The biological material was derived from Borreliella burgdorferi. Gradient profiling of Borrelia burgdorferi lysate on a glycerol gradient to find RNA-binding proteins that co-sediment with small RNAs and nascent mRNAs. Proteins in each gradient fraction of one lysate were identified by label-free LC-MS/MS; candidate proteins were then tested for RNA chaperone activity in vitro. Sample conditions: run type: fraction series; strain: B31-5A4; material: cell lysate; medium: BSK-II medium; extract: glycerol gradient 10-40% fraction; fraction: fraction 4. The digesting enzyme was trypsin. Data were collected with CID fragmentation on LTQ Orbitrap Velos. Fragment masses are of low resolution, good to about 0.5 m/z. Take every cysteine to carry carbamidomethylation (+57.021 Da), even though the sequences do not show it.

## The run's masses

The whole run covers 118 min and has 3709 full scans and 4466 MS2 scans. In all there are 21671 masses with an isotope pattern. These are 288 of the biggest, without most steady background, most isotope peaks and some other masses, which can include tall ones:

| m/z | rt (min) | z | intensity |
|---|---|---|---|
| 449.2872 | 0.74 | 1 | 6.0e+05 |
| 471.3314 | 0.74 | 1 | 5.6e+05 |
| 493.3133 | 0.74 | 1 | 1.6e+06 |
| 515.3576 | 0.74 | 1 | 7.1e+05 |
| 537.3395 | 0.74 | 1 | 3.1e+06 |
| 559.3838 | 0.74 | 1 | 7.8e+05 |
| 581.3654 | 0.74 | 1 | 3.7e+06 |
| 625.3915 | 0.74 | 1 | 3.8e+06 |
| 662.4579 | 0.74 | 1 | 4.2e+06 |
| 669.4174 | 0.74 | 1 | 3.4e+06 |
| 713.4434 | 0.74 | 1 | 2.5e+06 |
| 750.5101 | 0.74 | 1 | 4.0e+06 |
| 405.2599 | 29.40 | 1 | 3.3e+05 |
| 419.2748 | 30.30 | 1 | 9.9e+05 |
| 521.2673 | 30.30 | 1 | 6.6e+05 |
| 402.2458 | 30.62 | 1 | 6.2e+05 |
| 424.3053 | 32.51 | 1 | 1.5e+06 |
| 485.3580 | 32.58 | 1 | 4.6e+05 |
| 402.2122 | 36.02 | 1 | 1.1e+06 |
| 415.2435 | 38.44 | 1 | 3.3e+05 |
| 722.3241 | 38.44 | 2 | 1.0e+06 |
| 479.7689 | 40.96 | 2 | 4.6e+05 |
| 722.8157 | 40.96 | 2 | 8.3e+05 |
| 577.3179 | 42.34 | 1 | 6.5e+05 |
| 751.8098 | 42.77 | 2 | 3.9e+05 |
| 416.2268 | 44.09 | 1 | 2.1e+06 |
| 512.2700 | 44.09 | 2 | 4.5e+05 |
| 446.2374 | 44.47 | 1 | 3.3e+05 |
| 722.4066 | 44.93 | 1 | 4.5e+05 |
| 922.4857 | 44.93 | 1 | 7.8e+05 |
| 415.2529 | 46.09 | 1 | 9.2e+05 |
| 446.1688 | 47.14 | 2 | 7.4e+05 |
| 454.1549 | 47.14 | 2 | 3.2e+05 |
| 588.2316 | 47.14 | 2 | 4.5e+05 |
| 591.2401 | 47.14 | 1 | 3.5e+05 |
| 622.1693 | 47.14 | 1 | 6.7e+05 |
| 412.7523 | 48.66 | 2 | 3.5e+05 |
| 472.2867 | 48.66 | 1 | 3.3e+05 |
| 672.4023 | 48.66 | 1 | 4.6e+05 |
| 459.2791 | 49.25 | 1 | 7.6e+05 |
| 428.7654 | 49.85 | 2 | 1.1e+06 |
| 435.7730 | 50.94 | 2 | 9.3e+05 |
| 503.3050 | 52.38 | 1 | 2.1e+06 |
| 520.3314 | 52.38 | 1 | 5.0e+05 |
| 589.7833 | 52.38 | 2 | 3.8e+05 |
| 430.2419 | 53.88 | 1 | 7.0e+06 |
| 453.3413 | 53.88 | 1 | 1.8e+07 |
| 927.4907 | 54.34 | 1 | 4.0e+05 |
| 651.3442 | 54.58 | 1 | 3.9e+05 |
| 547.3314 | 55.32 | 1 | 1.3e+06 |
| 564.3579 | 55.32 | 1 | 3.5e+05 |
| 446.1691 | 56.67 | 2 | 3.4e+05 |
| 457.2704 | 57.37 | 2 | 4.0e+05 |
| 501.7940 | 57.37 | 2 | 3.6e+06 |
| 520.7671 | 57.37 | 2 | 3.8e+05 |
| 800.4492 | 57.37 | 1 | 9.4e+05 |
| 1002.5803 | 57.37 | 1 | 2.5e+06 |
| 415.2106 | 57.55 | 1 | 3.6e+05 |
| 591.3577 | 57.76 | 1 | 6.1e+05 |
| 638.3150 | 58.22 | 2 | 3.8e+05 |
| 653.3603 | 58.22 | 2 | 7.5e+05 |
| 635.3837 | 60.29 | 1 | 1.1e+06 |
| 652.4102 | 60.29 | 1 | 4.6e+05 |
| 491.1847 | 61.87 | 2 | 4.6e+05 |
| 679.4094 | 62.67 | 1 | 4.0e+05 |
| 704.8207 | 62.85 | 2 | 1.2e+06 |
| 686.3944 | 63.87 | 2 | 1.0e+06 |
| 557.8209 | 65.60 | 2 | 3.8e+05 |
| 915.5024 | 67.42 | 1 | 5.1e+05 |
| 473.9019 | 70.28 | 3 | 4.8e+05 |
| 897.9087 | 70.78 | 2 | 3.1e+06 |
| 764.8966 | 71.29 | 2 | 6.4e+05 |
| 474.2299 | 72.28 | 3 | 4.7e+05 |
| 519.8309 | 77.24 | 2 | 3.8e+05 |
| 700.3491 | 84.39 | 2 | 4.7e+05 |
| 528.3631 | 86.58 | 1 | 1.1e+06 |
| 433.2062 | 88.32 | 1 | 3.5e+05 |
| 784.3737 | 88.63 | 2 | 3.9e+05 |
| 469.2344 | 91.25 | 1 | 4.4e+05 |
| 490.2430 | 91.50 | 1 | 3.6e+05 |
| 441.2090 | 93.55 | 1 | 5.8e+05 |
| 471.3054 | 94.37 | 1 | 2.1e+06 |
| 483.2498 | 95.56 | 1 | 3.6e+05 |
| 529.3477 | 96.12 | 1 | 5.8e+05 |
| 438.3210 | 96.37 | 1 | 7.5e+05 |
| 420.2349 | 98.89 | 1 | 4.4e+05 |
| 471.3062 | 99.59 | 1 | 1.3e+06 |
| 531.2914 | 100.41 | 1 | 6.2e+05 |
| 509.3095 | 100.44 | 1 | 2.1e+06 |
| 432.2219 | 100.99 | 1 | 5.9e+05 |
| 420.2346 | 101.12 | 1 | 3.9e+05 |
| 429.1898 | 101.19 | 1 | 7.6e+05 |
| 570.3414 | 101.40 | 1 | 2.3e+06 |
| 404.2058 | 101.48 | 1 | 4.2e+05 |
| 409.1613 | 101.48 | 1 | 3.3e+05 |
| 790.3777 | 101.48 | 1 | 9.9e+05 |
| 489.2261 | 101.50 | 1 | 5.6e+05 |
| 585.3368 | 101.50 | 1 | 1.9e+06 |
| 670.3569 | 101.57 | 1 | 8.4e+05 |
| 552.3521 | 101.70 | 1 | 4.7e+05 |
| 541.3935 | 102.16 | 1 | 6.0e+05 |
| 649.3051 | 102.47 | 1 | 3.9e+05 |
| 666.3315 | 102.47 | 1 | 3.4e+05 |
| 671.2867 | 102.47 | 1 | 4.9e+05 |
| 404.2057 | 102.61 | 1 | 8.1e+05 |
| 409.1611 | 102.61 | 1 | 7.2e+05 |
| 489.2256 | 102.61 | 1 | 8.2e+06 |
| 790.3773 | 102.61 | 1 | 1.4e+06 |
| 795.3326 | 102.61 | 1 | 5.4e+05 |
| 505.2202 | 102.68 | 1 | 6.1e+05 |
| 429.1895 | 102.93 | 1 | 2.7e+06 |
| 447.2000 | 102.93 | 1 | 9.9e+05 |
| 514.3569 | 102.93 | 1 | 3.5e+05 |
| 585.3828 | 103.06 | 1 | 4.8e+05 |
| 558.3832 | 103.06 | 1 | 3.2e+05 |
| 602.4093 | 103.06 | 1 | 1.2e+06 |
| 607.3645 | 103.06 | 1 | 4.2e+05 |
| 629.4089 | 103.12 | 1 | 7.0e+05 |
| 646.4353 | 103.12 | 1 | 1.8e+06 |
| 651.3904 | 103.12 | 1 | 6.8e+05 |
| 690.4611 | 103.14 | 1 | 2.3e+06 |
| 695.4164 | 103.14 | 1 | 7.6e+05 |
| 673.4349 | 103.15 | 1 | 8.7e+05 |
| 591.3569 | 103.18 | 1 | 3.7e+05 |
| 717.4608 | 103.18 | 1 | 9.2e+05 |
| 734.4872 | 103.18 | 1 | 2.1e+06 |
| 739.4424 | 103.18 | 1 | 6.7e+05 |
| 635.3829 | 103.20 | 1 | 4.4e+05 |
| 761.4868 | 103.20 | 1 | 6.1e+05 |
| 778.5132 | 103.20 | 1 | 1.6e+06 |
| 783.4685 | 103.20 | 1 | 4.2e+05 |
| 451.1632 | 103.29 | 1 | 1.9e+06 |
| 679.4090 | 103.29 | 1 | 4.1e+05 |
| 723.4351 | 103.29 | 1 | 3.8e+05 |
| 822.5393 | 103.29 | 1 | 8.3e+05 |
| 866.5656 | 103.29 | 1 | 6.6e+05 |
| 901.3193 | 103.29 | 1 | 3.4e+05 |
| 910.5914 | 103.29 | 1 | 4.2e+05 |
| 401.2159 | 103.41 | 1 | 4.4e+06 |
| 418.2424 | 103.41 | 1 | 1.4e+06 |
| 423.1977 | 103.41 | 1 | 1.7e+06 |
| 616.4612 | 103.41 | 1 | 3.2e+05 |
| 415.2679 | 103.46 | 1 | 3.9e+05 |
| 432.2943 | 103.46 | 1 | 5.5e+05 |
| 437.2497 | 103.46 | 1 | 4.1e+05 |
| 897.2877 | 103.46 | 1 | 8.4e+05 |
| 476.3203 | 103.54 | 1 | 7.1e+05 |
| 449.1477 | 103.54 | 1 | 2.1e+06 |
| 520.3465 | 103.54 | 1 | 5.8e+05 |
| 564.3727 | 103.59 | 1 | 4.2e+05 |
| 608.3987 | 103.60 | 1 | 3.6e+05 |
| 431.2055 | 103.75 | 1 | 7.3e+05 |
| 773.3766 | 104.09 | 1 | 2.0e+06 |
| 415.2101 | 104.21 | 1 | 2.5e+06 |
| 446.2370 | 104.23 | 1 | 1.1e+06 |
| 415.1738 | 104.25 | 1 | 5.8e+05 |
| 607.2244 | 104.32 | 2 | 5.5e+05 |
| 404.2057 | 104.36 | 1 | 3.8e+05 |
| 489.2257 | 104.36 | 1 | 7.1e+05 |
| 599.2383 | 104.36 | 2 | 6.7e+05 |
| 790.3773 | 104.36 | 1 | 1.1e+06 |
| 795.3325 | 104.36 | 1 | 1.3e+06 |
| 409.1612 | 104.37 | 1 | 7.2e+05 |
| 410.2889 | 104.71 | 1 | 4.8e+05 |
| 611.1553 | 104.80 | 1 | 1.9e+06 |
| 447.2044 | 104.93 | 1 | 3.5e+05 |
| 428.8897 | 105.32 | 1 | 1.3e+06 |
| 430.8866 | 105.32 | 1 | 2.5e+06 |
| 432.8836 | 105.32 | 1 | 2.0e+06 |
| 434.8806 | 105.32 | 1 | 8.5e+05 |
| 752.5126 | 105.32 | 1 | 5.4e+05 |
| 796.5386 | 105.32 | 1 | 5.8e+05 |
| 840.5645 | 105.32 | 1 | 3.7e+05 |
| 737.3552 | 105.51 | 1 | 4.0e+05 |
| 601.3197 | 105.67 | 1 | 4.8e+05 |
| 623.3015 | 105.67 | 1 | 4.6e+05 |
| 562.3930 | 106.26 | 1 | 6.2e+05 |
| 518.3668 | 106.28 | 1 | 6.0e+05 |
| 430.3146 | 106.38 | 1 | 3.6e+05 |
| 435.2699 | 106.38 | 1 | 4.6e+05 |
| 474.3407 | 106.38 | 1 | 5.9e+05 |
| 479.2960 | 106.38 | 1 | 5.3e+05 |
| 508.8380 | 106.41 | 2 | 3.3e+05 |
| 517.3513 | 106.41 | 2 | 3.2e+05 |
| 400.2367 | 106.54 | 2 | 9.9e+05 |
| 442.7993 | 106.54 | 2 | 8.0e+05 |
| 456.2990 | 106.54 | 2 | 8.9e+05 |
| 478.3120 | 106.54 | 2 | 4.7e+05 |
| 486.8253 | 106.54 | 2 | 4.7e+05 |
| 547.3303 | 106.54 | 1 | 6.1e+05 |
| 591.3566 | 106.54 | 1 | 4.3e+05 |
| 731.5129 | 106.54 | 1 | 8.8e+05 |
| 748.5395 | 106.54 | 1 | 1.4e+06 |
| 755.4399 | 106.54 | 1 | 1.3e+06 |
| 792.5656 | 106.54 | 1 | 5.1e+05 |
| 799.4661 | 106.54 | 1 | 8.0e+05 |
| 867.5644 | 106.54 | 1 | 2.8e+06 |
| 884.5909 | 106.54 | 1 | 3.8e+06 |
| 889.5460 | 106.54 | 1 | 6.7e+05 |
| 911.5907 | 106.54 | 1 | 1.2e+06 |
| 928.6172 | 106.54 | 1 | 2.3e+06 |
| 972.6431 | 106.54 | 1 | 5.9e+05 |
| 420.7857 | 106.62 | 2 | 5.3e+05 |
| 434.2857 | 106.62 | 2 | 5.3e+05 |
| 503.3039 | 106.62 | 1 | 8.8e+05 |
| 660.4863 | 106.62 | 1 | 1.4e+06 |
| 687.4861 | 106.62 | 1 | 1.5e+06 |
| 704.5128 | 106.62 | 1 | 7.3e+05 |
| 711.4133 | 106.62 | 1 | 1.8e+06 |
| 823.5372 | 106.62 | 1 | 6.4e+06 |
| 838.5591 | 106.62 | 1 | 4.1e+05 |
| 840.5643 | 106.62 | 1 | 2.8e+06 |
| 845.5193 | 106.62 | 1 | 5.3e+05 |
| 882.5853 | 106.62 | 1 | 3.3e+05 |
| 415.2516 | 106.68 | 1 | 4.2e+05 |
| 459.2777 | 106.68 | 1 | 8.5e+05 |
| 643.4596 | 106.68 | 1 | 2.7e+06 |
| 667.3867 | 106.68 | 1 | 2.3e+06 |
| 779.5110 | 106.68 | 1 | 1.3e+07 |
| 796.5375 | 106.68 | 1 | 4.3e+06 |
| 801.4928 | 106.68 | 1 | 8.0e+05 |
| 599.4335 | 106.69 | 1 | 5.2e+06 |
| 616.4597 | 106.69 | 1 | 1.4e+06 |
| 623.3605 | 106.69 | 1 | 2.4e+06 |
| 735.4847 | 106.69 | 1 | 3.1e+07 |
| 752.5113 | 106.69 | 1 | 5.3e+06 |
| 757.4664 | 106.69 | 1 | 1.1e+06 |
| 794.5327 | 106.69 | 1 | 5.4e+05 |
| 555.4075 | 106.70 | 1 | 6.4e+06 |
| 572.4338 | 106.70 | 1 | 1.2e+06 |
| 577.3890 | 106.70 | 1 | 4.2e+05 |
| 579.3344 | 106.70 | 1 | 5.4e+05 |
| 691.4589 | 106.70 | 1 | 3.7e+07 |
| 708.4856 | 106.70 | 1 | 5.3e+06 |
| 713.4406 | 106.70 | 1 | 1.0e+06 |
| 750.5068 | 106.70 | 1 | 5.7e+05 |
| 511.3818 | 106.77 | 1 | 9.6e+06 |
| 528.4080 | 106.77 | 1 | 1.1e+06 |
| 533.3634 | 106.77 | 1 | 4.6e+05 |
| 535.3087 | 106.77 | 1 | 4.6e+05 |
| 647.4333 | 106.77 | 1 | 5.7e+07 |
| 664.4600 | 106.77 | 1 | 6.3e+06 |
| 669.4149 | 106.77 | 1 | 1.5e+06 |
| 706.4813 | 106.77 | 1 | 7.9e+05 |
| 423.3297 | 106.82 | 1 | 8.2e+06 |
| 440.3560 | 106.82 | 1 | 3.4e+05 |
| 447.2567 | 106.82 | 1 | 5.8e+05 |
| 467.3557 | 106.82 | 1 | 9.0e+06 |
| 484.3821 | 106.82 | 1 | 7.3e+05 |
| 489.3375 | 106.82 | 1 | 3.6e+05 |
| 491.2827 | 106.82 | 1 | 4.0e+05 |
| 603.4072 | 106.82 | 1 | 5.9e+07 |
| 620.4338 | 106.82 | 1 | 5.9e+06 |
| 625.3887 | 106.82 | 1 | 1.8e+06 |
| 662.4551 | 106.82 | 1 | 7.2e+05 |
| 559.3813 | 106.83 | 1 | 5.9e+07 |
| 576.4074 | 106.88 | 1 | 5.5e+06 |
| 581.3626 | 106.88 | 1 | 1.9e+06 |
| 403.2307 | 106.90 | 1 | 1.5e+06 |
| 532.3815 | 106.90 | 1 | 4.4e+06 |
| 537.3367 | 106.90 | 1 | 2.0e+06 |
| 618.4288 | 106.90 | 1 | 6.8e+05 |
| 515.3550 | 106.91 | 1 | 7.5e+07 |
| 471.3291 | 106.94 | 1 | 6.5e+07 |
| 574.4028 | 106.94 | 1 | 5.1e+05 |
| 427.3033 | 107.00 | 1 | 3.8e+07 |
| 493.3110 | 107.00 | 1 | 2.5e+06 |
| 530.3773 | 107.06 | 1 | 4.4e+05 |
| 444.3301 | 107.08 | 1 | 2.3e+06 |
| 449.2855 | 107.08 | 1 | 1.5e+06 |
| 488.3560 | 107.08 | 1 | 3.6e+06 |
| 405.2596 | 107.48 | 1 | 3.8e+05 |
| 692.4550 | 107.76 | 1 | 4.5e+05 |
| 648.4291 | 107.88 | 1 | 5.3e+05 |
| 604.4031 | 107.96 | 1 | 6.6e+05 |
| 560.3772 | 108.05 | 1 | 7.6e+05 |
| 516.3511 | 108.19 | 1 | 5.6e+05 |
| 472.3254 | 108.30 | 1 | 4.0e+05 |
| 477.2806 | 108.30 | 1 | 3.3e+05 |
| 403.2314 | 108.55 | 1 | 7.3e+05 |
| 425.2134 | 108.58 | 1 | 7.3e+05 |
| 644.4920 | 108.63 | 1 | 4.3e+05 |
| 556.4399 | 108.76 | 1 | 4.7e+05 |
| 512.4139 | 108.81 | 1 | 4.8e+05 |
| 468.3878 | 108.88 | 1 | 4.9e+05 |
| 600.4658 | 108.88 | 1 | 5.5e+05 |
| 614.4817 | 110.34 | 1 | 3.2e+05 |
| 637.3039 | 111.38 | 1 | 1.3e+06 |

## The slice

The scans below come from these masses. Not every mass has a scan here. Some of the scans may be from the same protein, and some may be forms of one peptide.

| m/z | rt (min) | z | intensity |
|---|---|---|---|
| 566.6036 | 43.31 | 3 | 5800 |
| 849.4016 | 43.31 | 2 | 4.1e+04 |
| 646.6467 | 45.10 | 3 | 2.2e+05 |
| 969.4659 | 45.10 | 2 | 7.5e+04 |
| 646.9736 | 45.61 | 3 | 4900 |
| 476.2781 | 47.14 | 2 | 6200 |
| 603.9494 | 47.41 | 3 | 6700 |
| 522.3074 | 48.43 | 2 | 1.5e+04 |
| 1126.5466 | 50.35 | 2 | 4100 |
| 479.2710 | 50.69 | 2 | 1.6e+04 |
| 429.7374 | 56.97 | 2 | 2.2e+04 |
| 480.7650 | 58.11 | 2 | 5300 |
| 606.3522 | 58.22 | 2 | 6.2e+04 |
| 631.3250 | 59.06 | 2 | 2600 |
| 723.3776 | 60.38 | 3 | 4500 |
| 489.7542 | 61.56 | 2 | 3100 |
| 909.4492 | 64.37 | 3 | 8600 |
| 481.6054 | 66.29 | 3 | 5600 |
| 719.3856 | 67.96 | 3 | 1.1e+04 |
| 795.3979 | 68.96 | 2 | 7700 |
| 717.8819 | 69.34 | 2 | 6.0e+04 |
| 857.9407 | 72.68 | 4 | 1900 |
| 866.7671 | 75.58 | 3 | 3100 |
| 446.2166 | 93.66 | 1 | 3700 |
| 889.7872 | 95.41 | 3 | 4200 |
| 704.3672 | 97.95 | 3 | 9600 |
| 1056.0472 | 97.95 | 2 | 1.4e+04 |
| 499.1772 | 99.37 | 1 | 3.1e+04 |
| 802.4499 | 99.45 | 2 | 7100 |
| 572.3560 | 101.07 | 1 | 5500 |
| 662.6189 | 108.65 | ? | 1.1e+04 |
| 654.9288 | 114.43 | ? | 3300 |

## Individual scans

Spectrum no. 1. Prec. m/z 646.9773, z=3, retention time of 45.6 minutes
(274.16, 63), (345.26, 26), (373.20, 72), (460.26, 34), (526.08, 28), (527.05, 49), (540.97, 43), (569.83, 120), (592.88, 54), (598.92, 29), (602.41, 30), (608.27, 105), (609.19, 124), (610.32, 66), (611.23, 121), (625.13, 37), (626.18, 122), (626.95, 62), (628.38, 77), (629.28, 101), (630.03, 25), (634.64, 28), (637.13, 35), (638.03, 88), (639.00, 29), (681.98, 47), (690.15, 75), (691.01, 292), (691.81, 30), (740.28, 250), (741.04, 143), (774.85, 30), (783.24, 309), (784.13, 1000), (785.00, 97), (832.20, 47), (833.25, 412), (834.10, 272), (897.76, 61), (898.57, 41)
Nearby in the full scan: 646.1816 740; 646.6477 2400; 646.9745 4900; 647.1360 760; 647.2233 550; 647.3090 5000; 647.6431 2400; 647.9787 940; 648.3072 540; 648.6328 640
Peak annotations:
569.83  y11(2+)
626.18  y12(2+)
691.01  y13(2+)
740.28  y14(2+)
784.13  y15(2+)
274.16  b3
373.20  b4
460.26  b5
833.25  b17(2+) or y16(2+)
Ranking:
1) SGEVSVELN(+0.98)DTDSSAATKK, 75%
From: Outer surface protein A (ospA, P0CL66), if the peptide is right

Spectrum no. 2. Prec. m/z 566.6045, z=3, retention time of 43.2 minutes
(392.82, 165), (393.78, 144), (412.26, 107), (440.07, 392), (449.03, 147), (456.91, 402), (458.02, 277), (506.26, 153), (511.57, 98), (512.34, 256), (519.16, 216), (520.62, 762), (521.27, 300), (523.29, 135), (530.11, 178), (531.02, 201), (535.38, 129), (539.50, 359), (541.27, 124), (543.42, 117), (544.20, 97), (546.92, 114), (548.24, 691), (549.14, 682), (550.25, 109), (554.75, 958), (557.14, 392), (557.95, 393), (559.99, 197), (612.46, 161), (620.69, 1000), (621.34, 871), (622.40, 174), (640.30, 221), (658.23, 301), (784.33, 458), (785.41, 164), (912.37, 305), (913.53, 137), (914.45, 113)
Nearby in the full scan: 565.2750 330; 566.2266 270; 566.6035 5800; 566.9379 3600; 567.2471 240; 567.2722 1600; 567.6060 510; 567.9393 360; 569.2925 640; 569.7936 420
Peak annotations:
506.26  y5
621.34  y6
784.33  y7
392.82  y7(2+)
912.37  y8
456.91  y8(2+)
520.62  y9(2+)
620.69  y11(2+)
658.23  b6
539.50  b9(2+)
541.27  b5-H2O
640.30  b11(2+) or b6-H2O
622.40  y6+i
785.41  y7+i
913.53  y8+i
Ranking:
1) ENTITVQQYDSNGTK, 90%
From: Outer surface protein A (ospA, P0CL66)

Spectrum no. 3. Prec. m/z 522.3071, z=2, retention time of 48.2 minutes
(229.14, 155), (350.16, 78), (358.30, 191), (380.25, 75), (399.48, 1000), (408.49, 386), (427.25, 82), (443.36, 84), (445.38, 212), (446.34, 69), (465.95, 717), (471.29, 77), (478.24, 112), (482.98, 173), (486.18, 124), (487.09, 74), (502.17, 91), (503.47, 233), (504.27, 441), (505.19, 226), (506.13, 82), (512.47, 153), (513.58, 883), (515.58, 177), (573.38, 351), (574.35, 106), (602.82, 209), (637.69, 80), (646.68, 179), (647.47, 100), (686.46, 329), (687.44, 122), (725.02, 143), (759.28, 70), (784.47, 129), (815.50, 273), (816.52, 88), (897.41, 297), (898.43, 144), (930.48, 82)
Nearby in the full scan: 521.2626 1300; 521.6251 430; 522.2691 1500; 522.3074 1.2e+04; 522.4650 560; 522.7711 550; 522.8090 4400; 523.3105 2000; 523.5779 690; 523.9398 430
Peak annotations:
445.38  y4
573.38  y5
686.46  y6
815.50  y7
408.49  y7(2+)
930.48  y8
465.95  y8(2+)
229.14  b2
358.30  b3
471.29  b4
784.47  b7
897.41  b8
427.25  y4-H2O
399.48  y7-H2O(2+)
513.58  precursor-H2O(2+)
446.34  y4+i
574.35  y5+i
687.44  y6+i
816.52  y7+i
898.43  b8+i
Ranking:
1) LDEIKNALK, 50%
2) LDELKNALK, 50%
From: Outer surface protein A (ospA, P0CL66)

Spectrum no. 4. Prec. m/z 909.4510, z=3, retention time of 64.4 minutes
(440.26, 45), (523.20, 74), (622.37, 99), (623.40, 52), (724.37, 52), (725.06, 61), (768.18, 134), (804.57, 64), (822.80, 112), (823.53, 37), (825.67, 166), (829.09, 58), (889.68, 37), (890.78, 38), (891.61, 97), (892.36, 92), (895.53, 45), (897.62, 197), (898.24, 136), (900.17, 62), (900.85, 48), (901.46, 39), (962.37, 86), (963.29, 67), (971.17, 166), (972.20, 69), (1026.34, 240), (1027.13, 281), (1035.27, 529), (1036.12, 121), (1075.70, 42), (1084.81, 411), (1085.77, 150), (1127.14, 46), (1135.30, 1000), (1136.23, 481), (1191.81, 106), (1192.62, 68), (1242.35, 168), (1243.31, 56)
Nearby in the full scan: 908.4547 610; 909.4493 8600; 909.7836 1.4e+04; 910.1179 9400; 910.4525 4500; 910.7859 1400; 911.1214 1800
Relative to scan 2, this peptide measures about 1028.54 Da heavier. Moved by the same mass, divided by the ion's charge: that scan's y8(2+) to 971.17 (y18(2+) here), y9(2+) to 1035.27 (y19(2+) here), y11(2+) to 1135.30 (y21(2+) here).
Peak annotations:
804.57  y8
724.37  y14(2+)
825.67  y16(2+)
971.17  y18(2+)
1035.27  y19(2+)
1084.81  y20(2+)
1135.30  y21(2+)
1191.81  y22(2+)
1242.35  y23(2+)
897.62  b16(2+)
1075.70  y20-H2O(2+)
440.26  b4-H2O
768.18  y15(2+) or b14-H2O(2+)
1026.34  y19-H2O(2+) or y19-NH3(2+)
Ranking:
1) ENTITVQQYDSN(+0.98)GTKLEGSAVEITK, 80%
From: Outer surface protein A (ospA, P0CL66), if the peptide is right

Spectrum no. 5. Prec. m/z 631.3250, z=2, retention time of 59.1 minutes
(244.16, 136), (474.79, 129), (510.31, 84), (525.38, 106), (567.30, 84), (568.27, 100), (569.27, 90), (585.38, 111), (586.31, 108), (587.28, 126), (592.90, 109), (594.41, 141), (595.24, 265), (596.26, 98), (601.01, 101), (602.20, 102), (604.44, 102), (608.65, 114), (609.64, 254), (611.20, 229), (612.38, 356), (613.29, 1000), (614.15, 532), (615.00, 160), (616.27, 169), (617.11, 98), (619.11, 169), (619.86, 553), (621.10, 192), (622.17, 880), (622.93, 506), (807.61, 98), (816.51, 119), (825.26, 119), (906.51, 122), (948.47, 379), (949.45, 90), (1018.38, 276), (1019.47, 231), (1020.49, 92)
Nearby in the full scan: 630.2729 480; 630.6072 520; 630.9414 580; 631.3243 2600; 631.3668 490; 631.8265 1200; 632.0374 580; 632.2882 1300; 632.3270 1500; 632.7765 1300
Peak annotations:
244.16  y2
906.51  y8
510.31  y9(2+)
585.38  b5
1018.38  b9
567.30  b5-H2O
568.27  b5-NH3
816.51  b7-NH3
622.17  precursor-H2O(2+)
Ranking:
1) IEINDFTNAPK, 90%
From: Uncharacterized protein (BB_0238, O51254)

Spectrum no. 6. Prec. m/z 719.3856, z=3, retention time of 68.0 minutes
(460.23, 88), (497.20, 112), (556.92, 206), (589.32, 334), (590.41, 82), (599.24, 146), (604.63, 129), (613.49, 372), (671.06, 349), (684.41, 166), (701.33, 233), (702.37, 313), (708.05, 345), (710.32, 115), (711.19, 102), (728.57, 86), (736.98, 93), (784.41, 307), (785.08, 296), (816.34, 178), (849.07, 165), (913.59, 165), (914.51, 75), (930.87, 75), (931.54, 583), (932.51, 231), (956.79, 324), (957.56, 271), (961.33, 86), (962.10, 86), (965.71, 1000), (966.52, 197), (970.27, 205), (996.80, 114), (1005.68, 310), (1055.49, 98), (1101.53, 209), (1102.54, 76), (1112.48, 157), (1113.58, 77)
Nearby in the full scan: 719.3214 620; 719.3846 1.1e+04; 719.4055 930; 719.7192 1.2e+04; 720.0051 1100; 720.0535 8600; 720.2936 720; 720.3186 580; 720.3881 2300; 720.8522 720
Peak annotations:
460.23  y4
589.32  y5
702.37  y6
816.34  y7
931.54  y8
1101.53  y10
736.98  y13(2+)
965.71  y17(2+)
684.41  b6
1055.49  b9
1112.48  b10
556.92  b10(2+)
613.49  b11(2+)
671.06  b12(2+)
784.41  b14(2+)
913.59  b16(2+)
970.27  b17(2+)
1005.68  b18(2+)
849.07  b15(2+) or y15-H2O(2+)
590.41  y5+i
932.51  y8+i
1102.54  y10+i
1113.58  b10+i
Ranking:
1) IISKIENQEGIDNIEEIAK, 99%
From: Pyruvate kinase (pyk, O51323)

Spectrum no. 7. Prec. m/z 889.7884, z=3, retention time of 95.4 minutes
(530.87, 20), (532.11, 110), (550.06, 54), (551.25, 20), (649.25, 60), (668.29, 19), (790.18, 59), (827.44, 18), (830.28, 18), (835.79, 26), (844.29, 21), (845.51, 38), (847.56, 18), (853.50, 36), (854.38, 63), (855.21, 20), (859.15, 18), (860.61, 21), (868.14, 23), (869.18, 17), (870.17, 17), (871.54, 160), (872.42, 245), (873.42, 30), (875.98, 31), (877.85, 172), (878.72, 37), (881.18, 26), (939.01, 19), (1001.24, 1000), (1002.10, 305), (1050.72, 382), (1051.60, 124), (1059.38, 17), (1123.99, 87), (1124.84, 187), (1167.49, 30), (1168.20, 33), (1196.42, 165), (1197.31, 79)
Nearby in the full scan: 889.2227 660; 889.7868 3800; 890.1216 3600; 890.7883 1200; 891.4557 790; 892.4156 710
Peak annotations:
1001.24  y18(2+)
1050.72  y19(2+)
1123.99  y20(2+)
1167.49  y21(2+)
1196.42  y22(2+)
649.25  b6-H2O
Ranking:
1) EFGSFVPILVLTTESEQSKVDEGR, 90%
From: Chemotaxis response regulator (BB_0570, O51517)

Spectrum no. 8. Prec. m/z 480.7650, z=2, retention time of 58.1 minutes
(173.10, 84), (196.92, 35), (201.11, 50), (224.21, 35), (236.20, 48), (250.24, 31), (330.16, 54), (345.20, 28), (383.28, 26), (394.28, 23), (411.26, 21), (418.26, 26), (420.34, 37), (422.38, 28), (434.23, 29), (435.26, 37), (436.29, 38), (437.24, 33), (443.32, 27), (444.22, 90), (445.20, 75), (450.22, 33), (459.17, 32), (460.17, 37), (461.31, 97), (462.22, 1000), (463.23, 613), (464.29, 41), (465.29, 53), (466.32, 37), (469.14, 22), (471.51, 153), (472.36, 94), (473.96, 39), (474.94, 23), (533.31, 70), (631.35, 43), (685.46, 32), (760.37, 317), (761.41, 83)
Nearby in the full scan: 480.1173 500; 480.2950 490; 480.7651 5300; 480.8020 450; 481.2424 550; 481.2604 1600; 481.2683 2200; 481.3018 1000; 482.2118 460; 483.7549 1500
Peak annotations:
631.35  y5
760.37  y6
201.11  b2
330.16  b3
459.17  b4
685.46  b6
173.10  a2
471.51  precursor-H2O(2+)
761.41  y6+i
Ranking:
1) SLEEIIEK, 98%
From: DNA-directed RNA polymerase subunit alpha (rpoA, O51455)

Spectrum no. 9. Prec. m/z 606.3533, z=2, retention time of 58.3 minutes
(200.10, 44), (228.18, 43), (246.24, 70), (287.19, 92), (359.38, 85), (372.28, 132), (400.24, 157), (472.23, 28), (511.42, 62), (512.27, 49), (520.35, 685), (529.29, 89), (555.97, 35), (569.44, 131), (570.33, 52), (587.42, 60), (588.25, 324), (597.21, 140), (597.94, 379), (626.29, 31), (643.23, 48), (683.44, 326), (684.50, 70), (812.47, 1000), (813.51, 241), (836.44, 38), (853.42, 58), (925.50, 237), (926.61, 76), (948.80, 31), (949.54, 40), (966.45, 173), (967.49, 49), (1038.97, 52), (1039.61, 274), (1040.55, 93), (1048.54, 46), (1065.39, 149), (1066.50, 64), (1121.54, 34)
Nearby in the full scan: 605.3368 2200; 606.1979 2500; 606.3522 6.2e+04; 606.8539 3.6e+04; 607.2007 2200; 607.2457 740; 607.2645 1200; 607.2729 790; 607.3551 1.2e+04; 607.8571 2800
Peak annotations:
246.24  y2
359.38  y3
472.23  y4
569.44  y5
683.44  y6
812.47  y7
925.50  y8
1039.61  y9
520.35  y9(2+)
555.97  y10(2+)
287.19  b3
400.24  b4
529.29  b5
643.23  b6
853.42  b8
966.45  b9
228.18  y2-H2O
626.29  b6-NH3
836.44  b8-NH3
949.54  b9-NH3
1048.54  b10-NH3
372.28  a4
597.21  precursor-H2O(2+)
570.33  y5+i
684.50  y6+i
813.51  y7+i
926.61  y8+i
967.49  b9+i
1040.55  y9+i
Ranking:
1) TANIENPIIVK, 99%
From: Pyruvate kinase (pyk, O51323)

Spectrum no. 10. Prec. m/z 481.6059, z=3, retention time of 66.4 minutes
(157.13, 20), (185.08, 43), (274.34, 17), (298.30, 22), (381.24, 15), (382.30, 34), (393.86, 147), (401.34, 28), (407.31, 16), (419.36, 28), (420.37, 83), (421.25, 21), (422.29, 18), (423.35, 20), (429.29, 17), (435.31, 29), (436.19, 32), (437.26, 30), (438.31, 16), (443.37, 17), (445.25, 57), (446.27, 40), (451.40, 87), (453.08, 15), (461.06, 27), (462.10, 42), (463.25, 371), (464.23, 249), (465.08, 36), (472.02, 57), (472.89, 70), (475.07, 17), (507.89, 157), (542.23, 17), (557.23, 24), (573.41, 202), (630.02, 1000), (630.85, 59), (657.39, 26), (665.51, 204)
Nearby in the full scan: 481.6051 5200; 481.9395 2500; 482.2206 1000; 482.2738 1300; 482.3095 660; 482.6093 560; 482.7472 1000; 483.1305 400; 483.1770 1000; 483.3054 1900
Peak annotations:
557.23  y5
393.86  y7(2+)
451.40  y8(2+)
507.89  y9(2+)
573.41  y10(2+)
630.02  y11(2+)
420.37  y11(3+)
665.51  y12(2+)
185.08  b2
298.30  b3
657.39  b6
463.25  b9-H2O(2+)
Ranking:
1) IALMIDTKGPEVR, 99%
From: Pyruvate kinase (pyk, O51323)

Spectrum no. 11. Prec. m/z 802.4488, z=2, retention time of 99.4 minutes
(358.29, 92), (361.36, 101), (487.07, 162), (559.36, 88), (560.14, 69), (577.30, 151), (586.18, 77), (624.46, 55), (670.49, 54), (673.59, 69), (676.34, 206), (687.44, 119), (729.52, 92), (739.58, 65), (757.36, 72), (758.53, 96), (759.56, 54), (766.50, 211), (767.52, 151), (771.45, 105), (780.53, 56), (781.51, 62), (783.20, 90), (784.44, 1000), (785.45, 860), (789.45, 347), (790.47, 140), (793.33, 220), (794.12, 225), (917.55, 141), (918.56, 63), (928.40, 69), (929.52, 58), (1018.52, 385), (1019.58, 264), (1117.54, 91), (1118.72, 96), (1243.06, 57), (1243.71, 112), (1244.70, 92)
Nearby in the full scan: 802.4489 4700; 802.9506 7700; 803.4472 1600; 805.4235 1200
Peak annotations: nothing assigned
Ranking: unassigned

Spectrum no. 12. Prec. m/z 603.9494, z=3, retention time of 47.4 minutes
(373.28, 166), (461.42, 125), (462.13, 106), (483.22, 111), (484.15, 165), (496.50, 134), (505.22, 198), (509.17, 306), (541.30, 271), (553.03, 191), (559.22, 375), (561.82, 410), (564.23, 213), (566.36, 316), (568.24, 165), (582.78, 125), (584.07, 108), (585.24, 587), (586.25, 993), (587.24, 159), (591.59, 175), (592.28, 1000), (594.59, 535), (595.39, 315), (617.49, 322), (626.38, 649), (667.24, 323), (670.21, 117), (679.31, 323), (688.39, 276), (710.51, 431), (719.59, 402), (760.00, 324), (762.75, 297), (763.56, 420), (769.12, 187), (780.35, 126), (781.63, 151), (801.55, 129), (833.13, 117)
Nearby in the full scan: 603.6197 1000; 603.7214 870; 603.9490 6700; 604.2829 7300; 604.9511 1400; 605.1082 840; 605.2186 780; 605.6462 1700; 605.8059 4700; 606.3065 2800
Peak annotations:
564.23  y6
679.31  y7
780.35  y8
505.22  y10(2+)
561.82  y11(2+)
626.38  y12(2+)
719.59  y14(2+)
769.12  y15(2+)
559.22  b6
688.39  b7
801.55  b8
566.36  b11(2+)
667.24  b13(2+)
541.30  b6-H2O
670.21  b7-H2O
373.28  b4 or y4-NH3
Ranking:
1) SGEVSVELNDTDSSAATK, 99%
From: Outer surface protein A (ospA, P0CL66)

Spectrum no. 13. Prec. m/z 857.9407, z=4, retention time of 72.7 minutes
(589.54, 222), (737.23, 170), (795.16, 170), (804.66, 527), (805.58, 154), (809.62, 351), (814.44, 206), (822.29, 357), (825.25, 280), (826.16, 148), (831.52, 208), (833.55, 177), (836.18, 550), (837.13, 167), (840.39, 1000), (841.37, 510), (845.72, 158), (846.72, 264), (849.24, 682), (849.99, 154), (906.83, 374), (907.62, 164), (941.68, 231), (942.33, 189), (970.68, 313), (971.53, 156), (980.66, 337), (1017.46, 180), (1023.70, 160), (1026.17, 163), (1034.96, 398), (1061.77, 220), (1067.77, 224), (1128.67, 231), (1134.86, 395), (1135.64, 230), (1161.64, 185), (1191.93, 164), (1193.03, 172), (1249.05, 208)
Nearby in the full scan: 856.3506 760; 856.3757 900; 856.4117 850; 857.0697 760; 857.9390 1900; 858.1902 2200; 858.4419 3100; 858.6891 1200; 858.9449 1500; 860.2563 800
Peak annotations:
589.54  y5
804.66  y8
825.25  y16(2+)
906.83  y17(2+)
970.68  y18(2+)
1134.86  y21(2+)
833.55  b7
1161.64  b10
809.62  b14(2+)
1249.05  b22(2+)
980.66  b27(3+)
1034.96  y19(2+) or y28(3+)
805.58  y8+i
Ranking:
1) DLVFTKENTITVQQYDSNGTKLEGSAVEITK, 90%
From: Outer surface protein A (ospA, P0CL66)

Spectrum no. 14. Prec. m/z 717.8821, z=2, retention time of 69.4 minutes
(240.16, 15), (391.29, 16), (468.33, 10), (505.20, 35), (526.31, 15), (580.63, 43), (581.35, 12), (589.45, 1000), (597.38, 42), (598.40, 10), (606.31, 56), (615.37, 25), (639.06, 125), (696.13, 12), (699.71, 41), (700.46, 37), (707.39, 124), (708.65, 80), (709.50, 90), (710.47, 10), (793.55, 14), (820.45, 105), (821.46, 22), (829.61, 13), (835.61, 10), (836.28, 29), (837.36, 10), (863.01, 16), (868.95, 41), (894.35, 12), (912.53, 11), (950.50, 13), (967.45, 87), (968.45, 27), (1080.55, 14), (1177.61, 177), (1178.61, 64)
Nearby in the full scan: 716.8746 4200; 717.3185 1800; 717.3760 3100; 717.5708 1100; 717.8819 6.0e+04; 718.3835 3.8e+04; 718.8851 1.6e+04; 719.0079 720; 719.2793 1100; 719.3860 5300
Peak annotations:
505.20  y4
606.31  y5
707.39  y6
820.45  y7
967.45  y8
1177.61  y10
589.45  y10(2+)
639.06  y11(2+)
468.33  b5
615.37  b6
240.16  b3-H2O
597.38  b6-H2O
912.53  b9-H2O
700.46  a7
708.65  precursor-H2O(2+)
598.40  b6-H2O+i
821.46  y7+i
968.45  y8+i
1178.61  y10+i
Ranking:
1) ASVPLFITTNSER, 99%
From: Pyruvate kinase (pyk, O51323)

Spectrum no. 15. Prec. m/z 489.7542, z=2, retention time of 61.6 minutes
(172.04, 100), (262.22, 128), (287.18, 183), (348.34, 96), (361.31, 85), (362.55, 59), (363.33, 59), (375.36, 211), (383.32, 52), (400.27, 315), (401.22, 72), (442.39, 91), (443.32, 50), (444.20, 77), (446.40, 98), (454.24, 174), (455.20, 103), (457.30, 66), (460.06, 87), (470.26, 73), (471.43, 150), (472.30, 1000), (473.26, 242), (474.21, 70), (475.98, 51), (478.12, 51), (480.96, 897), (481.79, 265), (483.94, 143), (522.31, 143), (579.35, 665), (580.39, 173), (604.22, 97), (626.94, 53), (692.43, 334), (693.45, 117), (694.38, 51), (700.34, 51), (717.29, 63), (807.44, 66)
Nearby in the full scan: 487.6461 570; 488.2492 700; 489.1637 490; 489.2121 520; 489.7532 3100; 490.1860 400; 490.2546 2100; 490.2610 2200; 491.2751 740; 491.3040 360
Peak annotations:
262.22  y2
375.36  y3
522.31  y4
579.35  y5
692.43  y6
807.44  y7
172.04  b2
287.18  b3
400.27  b4
457.30  b5
604.22  b6
717.29  b7
383.32  b4-NH3
700.34  b7-NH3
480.96  precursor-H2O(2+)
401.22  b4+i
580.39  y5+i
693.45  y6+i
Ranking:
1) NGDLGFLSR, 99%
From: Basic membrane protein (BB_0108, O51135)

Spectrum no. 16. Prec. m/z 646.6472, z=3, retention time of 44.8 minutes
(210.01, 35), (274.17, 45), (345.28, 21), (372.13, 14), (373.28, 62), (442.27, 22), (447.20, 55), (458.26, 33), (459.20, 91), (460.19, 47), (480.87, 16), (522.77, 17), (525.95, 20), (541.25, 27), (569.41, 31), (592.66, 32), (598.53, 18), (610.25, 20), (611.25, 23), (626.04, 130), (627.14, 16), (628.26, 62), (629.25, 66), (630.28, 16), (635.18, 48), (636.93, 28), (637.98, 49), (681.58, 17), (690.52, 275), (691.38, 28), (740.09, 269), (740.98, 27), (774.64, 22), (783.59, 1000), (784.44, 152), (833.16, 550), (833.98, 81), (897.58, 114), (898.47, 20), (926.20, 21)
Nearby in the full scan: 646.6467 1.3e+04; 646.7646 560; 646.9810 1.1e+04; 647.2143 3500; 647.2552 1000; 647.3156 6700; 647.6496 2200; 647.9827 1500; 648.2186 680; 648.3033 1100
Relative to scan 12, the neutral mass is about 128.09 Da heavier. Moved by the same mass, divided by the ion's charge: scan 12's y10(2+) to 569.41 (y11(2+) here), y11(2+) to 626.04 (y12(2+) here), y12(2+) to 690.52 (y13(2+) here), y14(2+) to 783.59 (y15(2+) here), y15(2+) to 833.16 (y16(2+) here).
Peak annotations:
447.20  y4
569.41  y11(2+)
626.04  y12(2+)
690.52  y13(2+)
740.09  y14(2+)
783.59  y15(2+)
833.16  y16(2+)
897.58  y17(2+)
926.20  y18(2+)
274.17  b3
373.28  b4
458.26  b9(2+)
442.27  b5-H2O
541.25  b6-H2O
Ranking:
1) SGEVSVELNDTDSSAATKK, 99%
From: Outer surface protein A (ospA, P0CL66)

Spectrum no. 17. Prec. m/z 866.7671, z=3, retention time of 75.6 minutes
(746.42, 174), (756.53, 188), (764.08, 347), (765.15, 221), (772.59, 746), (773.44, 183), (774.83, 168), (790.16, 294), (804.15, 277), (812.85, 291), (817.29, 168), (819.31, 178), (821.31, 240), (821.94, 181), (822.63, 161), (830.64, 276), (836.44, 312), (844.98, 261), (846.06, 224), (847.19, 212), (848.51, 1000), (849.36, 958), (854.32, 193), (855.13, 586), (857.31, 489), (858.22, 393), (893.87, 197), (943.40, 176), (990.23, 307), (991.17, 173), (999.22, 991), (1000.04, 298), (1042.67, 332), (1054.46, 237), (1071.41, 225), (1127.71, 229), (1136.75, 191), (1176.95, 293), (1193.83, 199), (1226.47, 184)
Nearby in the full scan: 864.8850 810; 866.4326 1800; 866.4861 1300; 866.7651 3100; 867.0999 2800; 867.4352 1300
Peak annotations:
943.40  y8
1071.41  y9
772.59  y13(2+)
893.87  y15(2+)
999.22  y17(2+)
1042.67  y18(2+)
1136.75  y20(2+)
764.08  b14(2+)
1176.95  b21(2+)
1226.47  b22(2+)
1054.46  b10 or y9-NH3
Ranking:
1) VIISTSPINEPNNFQTNYDGFVK picked at isotope +1, 85%
From: Pyruvate kinase (pyk, O51323)

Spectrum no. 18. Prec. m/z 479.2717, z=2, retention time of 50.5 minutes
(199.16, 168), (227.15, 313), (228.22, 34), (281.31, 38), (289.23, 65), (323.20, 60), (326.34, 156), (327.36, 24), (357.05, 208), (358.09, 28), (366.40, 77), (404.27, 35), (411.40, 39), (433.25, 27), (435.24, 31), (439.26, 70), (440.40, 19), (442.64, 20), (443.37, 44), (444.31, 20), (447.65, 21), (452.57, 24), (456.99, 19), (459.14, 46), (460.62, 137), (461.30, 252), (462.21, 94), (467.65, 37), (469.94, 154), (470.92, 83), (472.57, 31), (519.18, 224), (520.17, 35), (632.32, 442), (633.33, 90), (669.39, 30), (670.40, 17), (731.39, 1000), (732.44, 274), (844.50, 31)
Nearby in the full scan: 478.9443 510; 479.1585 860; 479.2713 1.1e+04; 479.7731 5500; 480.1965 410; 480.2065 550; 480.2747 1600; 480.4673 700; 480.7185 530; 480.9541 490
Peak annotations:
289.23  y2
404.27  y3
519.18  y4
632.32  y5
731.39  y6
366.40  y6(2+)
844.50  y7
227.15  b2
326.34  b3
439.26  b4
669.39  b6
199.16  a2
411.40  a4
440.40  b4+i
520.17  y4+i
633.33  y5+i
670.40  b6+i
732.44  y6+i
Ranking:
1) ILVIDDNR, 99%
From: Chemotaxis response regulator (BB_0570, O51517)

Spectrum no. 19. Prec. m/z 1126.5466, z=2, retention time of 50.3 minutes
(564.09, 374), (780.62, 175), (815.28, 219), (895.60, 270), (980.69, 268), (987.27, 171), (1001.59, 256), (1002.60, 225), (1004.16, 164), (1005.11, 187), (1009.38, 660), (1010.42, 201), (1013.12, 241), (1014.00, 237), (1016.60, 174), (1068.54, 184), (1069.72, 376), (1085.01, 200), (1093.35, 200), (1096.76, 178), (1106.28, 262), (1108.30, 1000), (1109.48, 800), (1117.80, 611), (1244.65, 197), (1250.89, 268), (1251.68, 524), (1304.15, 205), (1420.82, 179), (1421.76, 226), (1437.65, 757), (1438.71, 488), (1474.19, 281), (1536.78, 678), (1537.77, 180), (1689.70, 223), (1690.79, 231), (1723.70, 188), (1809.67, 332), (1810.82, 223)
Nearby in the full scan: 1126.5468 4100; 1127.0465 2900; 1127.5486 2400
Compared with scan 12, this peptide measures about 442.25 Da heavier. Recurring here: that scan's y6 and y8. Shifted by that mass: scan 12's b6 to 1001.59 (b10 here).
Peak annotations:
564.09  y6
780.62  y8
895.60  y9
1009.38  y10
1251.68  y12
1437.65  y14
1536.78  y15
1809.67  y18
1013.12  y20(2+)
1069.72  y21(2+)
815.28  b8
1001.59  b10
1004.16  y20-H2O(2+)
1117.80  precursor-H2O(2+)
1010.42  y10+i
1438.71  y14+i
1537.77  y15+i
1810.82  y18+i
Ranking:
1) NISKSGEVSVELNDTDSSAATK, 99%
From: Outer surface protein A (ospA, P0CL66)

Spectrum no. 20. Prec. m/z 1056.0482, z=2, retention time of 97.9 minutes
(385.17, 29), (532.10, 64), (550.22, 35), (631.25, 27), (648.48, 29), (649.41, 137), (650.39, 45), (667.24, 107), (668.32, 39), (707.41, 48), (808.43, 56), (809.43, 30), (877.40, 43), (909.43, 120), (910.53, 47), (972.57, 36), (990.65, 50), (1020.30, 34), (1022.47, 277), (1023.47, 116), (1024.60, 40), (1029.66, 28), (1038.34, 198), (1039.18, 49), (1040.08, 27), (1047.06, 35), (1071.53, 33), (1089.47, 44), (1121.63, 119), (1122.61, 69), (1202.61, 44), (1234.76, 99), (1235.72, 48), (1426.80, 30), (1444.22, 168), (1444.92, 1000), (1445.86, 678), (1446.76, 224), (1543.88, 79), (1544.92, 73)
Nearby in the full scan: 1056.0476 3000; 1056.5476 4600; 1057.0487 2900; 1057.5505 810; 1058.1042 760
Peak annotations:
707.41  y6
808.43  y7
909.43  y8
1022.47  y9
1121.63  y10
1234.76  y11
1444.92  y13
1543.88  y14
667.24  b6
877.40  b8
990.65  b9
1089.47  b10
1202.61  b11
1426.80  y13-H2O
550.22  b5-H2O
649.41  b6-H2O
972.57  b9-H2O
1071.53  b10-H2O
1047.06  precursor-H2O(2+)
650.39  b6-H2O+i
668.32  b6+i
809.43  y7+i
910.53  y8+i
1023.47  y9+i
1122.61  y10+i
1235.72  y11+i
1445.86  y13+i
1544.92  y14+i
Ranking:
1) EFGSFVPILVLTTESEQSK, 90%
From: Chemotaxis response regulator (BB_0570, O51517)

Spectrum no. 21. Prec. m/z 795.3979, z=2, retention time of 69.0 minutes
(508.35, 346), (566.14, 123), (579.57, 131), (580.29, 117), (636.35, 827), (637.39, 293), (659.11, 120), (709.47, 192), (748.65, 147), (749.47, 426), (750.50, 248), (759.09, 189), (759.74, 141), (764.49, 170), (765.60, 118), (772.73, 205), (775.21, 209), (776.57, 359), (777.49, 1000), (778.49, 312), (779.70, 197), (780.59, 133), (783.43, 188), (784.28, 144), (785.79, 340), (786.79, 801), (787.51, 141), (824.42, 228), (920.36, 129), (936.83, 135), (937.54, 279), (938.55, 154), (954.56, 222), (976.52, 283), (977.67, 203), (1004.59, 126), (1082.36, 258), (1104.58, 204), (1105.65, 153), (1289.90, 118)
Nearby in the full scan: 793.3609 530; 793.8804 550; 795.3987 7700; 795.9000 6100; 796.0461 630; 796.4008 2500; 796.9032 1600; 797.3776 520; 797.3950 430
Peak annotations:
508.35  y4
636.35  y6
749.47  y7
976.52  y9
1104.58  y10
709.47  y13(2+)
954.56  b9
824.42  b8-NH3
937.54  b9-NH3
786.79  precursor-H2O(2+)
637.39  y6+i
750.50  y7+i
938.55  b9-NH3+i
977.67  y9+i
1105.65  y10+i
Ranking:
1) GDQNAQNLLGADFVK, 99%
From: Basic membrane protein (BB_0108, O51135)

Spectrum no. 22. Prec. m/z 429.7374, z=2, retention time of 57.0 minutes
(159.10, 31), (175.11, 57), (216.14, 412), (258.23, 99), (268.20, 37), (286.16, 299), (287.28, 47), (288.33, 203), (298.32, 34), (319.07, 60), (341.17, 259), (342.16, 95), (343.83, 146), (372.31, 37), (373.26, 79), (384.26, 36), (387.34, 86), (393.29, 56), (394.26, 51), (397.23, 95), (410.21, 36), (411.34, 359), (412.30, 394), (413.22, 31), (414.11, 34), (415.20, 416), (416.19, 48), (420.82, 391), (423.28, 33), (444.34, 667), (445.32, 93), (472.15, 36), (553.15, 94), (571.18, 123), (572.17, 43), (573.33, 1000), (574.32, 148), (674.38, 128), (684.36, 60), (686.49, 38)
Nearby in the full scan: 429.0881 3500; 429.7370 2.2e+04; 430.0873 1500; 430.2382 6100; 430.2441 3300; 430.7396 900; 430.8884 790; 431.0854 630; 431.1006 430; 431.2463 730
Peak annotations:
175.11  y1
288.33  y2
387.34  y3
444.34  y4
573.33  y5
686.49  y6
343.83  y6(2+)
372.31  y7(2+)
286.16  b3
415.20  b4
472.15  b5
571.18  b6
684.36  b7
268.20  b3-H2O
397.23  b4-H2O
258.23  a3
420.82  precursor-H2O(2+)
416.19  b4+i
445.32  y4+i
572.17  b6+i
574.32  y5+i
Ranking:
1) DGLEGVLR, 99%
From: Chemotaxis response regulator (BB_0570, O51517)

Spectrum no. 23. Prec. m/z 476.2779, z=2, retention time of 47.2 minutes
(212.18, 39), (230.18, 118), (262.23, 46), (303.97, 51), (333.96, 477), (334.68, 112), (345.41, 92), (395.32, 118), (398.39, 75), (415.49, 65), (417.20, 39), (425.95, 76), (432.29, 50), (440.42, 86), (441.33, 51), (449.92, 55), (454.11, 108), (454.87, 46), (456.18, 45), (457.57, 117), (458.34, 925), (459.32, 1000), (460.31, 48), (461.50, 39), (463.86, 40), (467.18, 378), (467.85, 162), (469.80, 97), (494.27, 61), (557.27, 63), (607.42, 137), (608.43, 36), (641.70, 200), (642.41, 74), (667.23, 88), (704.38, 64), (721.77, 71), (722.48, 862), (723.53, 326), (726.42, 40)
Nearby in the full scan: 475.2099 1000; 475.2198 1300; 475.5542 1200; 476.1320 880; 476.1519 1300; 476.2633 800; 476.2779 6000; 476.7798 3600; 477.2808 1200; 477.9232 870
Peak annotations:
395.32  y3
494.27  y4
607.42  y5
722.48  y6
425.95  y7(2+)
230.18  b2
345.41  b3
458.34  b4
557.27  b5
212.18  b2-H2O
467.18  precursor-H2O(2+)
608.43  y5+i
723.53  y6+i
Ranking:
1) TKDLVFTK, 99%
From: Outer surface protein A (ospA, P0CL66)

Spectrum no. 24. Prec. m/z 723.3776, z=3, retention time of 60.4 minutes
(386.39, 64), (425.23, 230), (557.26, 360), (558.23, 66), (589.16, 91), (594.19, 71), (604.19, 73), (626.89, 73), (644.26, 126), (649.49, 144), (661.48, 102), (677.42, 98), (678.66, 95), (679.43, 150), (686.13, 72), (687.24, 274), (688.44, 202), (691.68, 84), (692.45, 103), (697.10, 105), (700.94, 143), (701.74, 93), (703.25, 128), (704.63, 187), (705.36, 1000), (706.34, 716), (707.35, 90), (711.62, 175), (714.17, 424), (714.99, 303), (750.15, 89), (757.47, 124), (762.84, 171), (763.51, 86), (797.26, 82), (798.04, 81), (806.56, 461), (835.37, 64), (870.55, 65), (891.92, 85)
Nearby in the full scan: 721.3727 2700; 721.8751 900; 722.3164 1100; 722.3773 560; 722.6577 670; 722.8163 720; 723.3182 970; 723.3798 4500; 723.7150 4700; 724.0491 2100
Peak annotations:
386.39  y3
557.26  y5
644.26  y6
757.47  y7
714.17  y13(2+)
806.56  b15(2+)
835.37  b16(2+)
891.92  b17(2+)
558.23  y5+i
Ranking:
1) EQGVVNDKDTVIIISGNPNR, 90%
From: Pyruvate kinase (pyk, O51323)

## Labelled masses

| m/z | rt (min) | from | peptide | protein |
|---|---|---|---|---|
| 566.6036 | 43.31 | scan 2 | ENTITVQQYDSNGTK | ospA |
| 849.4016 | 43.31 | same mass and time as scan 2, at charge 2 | ENTITVQQYDSNGTK | ospA |
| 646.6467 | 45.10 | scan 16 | SGEVSVELNDTDSSAATKK | ospA |
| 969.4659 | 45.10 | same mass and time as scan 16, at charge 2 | SGEVSVELNDTDSSAATKK | ospA |
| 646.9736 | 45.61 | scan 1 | SGEVSVELN(+0.98)DTDSSAATKK (uncertain) | ospA, if the peptide is right |
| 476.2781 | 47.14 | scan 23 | TKDLVFTK | ospA |
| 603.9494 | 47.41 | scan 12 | SGEVSVELNDTDSSAATK | ospA |
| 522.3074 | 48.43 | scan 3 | LDEIKNALK (I or L uncertain) | ospA |
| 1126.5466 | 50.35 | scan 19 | NISKSGEVSVELNDTDSSAATK | ospA |
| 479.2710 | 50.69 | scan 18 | ILVIDDNR | Chemotaxis response regulator (O51517) |
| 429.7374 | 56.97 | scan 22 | DGLEGVLR | Chemotaxis response regulator (O51517) |
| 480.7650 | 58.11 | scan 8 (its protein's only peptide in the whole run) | SLEEIIEK | rpoA (rests on one peptide) |
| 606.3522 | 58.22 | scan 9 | TANIENPIIVK | pyk |
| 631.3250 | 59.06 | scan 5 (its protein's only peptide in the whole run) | IEINDFTNAPK | Uncharacterized protein (O51254) (rests on one peptide) |
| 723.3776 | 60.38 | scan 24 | EQGVVNDKDTVIIISGNPNR | pyk |
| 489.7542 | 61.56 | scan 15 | NGDLGFLSR | Basic membrane protein (O51135) |
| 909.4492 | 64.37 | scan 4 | ENTITVQQYDSN(+0.98)GTKLEGSAVEITK (uncertain) | ospA, if the peptide is right |
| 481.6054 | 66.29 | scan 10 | IALMIDTKGPEVR | pyk |
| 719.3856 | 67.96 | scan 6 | IISKIENQEGIDNIEEIAK | pyk |
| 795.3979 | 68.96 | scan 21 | GDQNAQNLLGADFVK | Basic membrane protein (O51135) |
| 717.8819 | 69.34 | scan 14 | ASVPLFITTNSER | pyk |
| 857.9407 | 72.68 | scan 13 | DLVFTKENTITVQQYDSNGTKLEGSAVEITK | ospA |
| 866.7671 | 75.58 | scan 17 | VIISTSPINEPNNFQTNYDGFVK picked at isotope +1 | pyk |
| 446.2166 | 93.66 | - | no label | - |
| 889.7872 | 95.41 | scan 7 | EFGSFVPILVLTTESEQSKVDEGR | Chemotaxis response regulator (O51517) |
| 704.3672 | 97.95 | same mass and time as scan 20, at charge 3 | EFGSFVPILVLTTESEQSK | Chemotaxis response regulator (O51517) |
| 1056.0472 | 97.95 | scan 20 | EFGSFVPILVLTTESEQSK | Chemotaxis response regulator (O51517) |
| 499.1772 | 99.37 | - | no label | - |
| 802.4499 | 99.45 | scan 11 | no label | - |
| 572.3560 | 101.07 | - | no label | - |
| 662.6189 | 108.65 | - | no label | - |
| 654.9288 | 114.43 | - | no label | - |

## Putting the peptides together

- Scans 2, 3, 12, 13, 16, 19 and 23: 7 peptides of Outer surface protein A (ospA, P0CL66). These scans cover residues 190-212 and 232-273 of its 273 residues. Scans 1 and 4 may belong here too.
- Scans 6, 9, 10, 14, 17 and 24: 6 peptides of Pyruvate kinase (pyk, O51323). These scans cover residues 59-82, 87-109, 211-229, 387-399 and 435-454 of its 477 residues.
- Scans 7, 18, 20 and 22: 4 peptides of Chemotaxis response regulator (BB_0570, O51517). These scans cover residues 5-12, 34-41 and 76-99 of its 124 residues.
- Scans 15 and 21: 2 peptides of Basic membrane protein (BB_0108, O51135). These scans cover residues 223-246 of its 336 residues.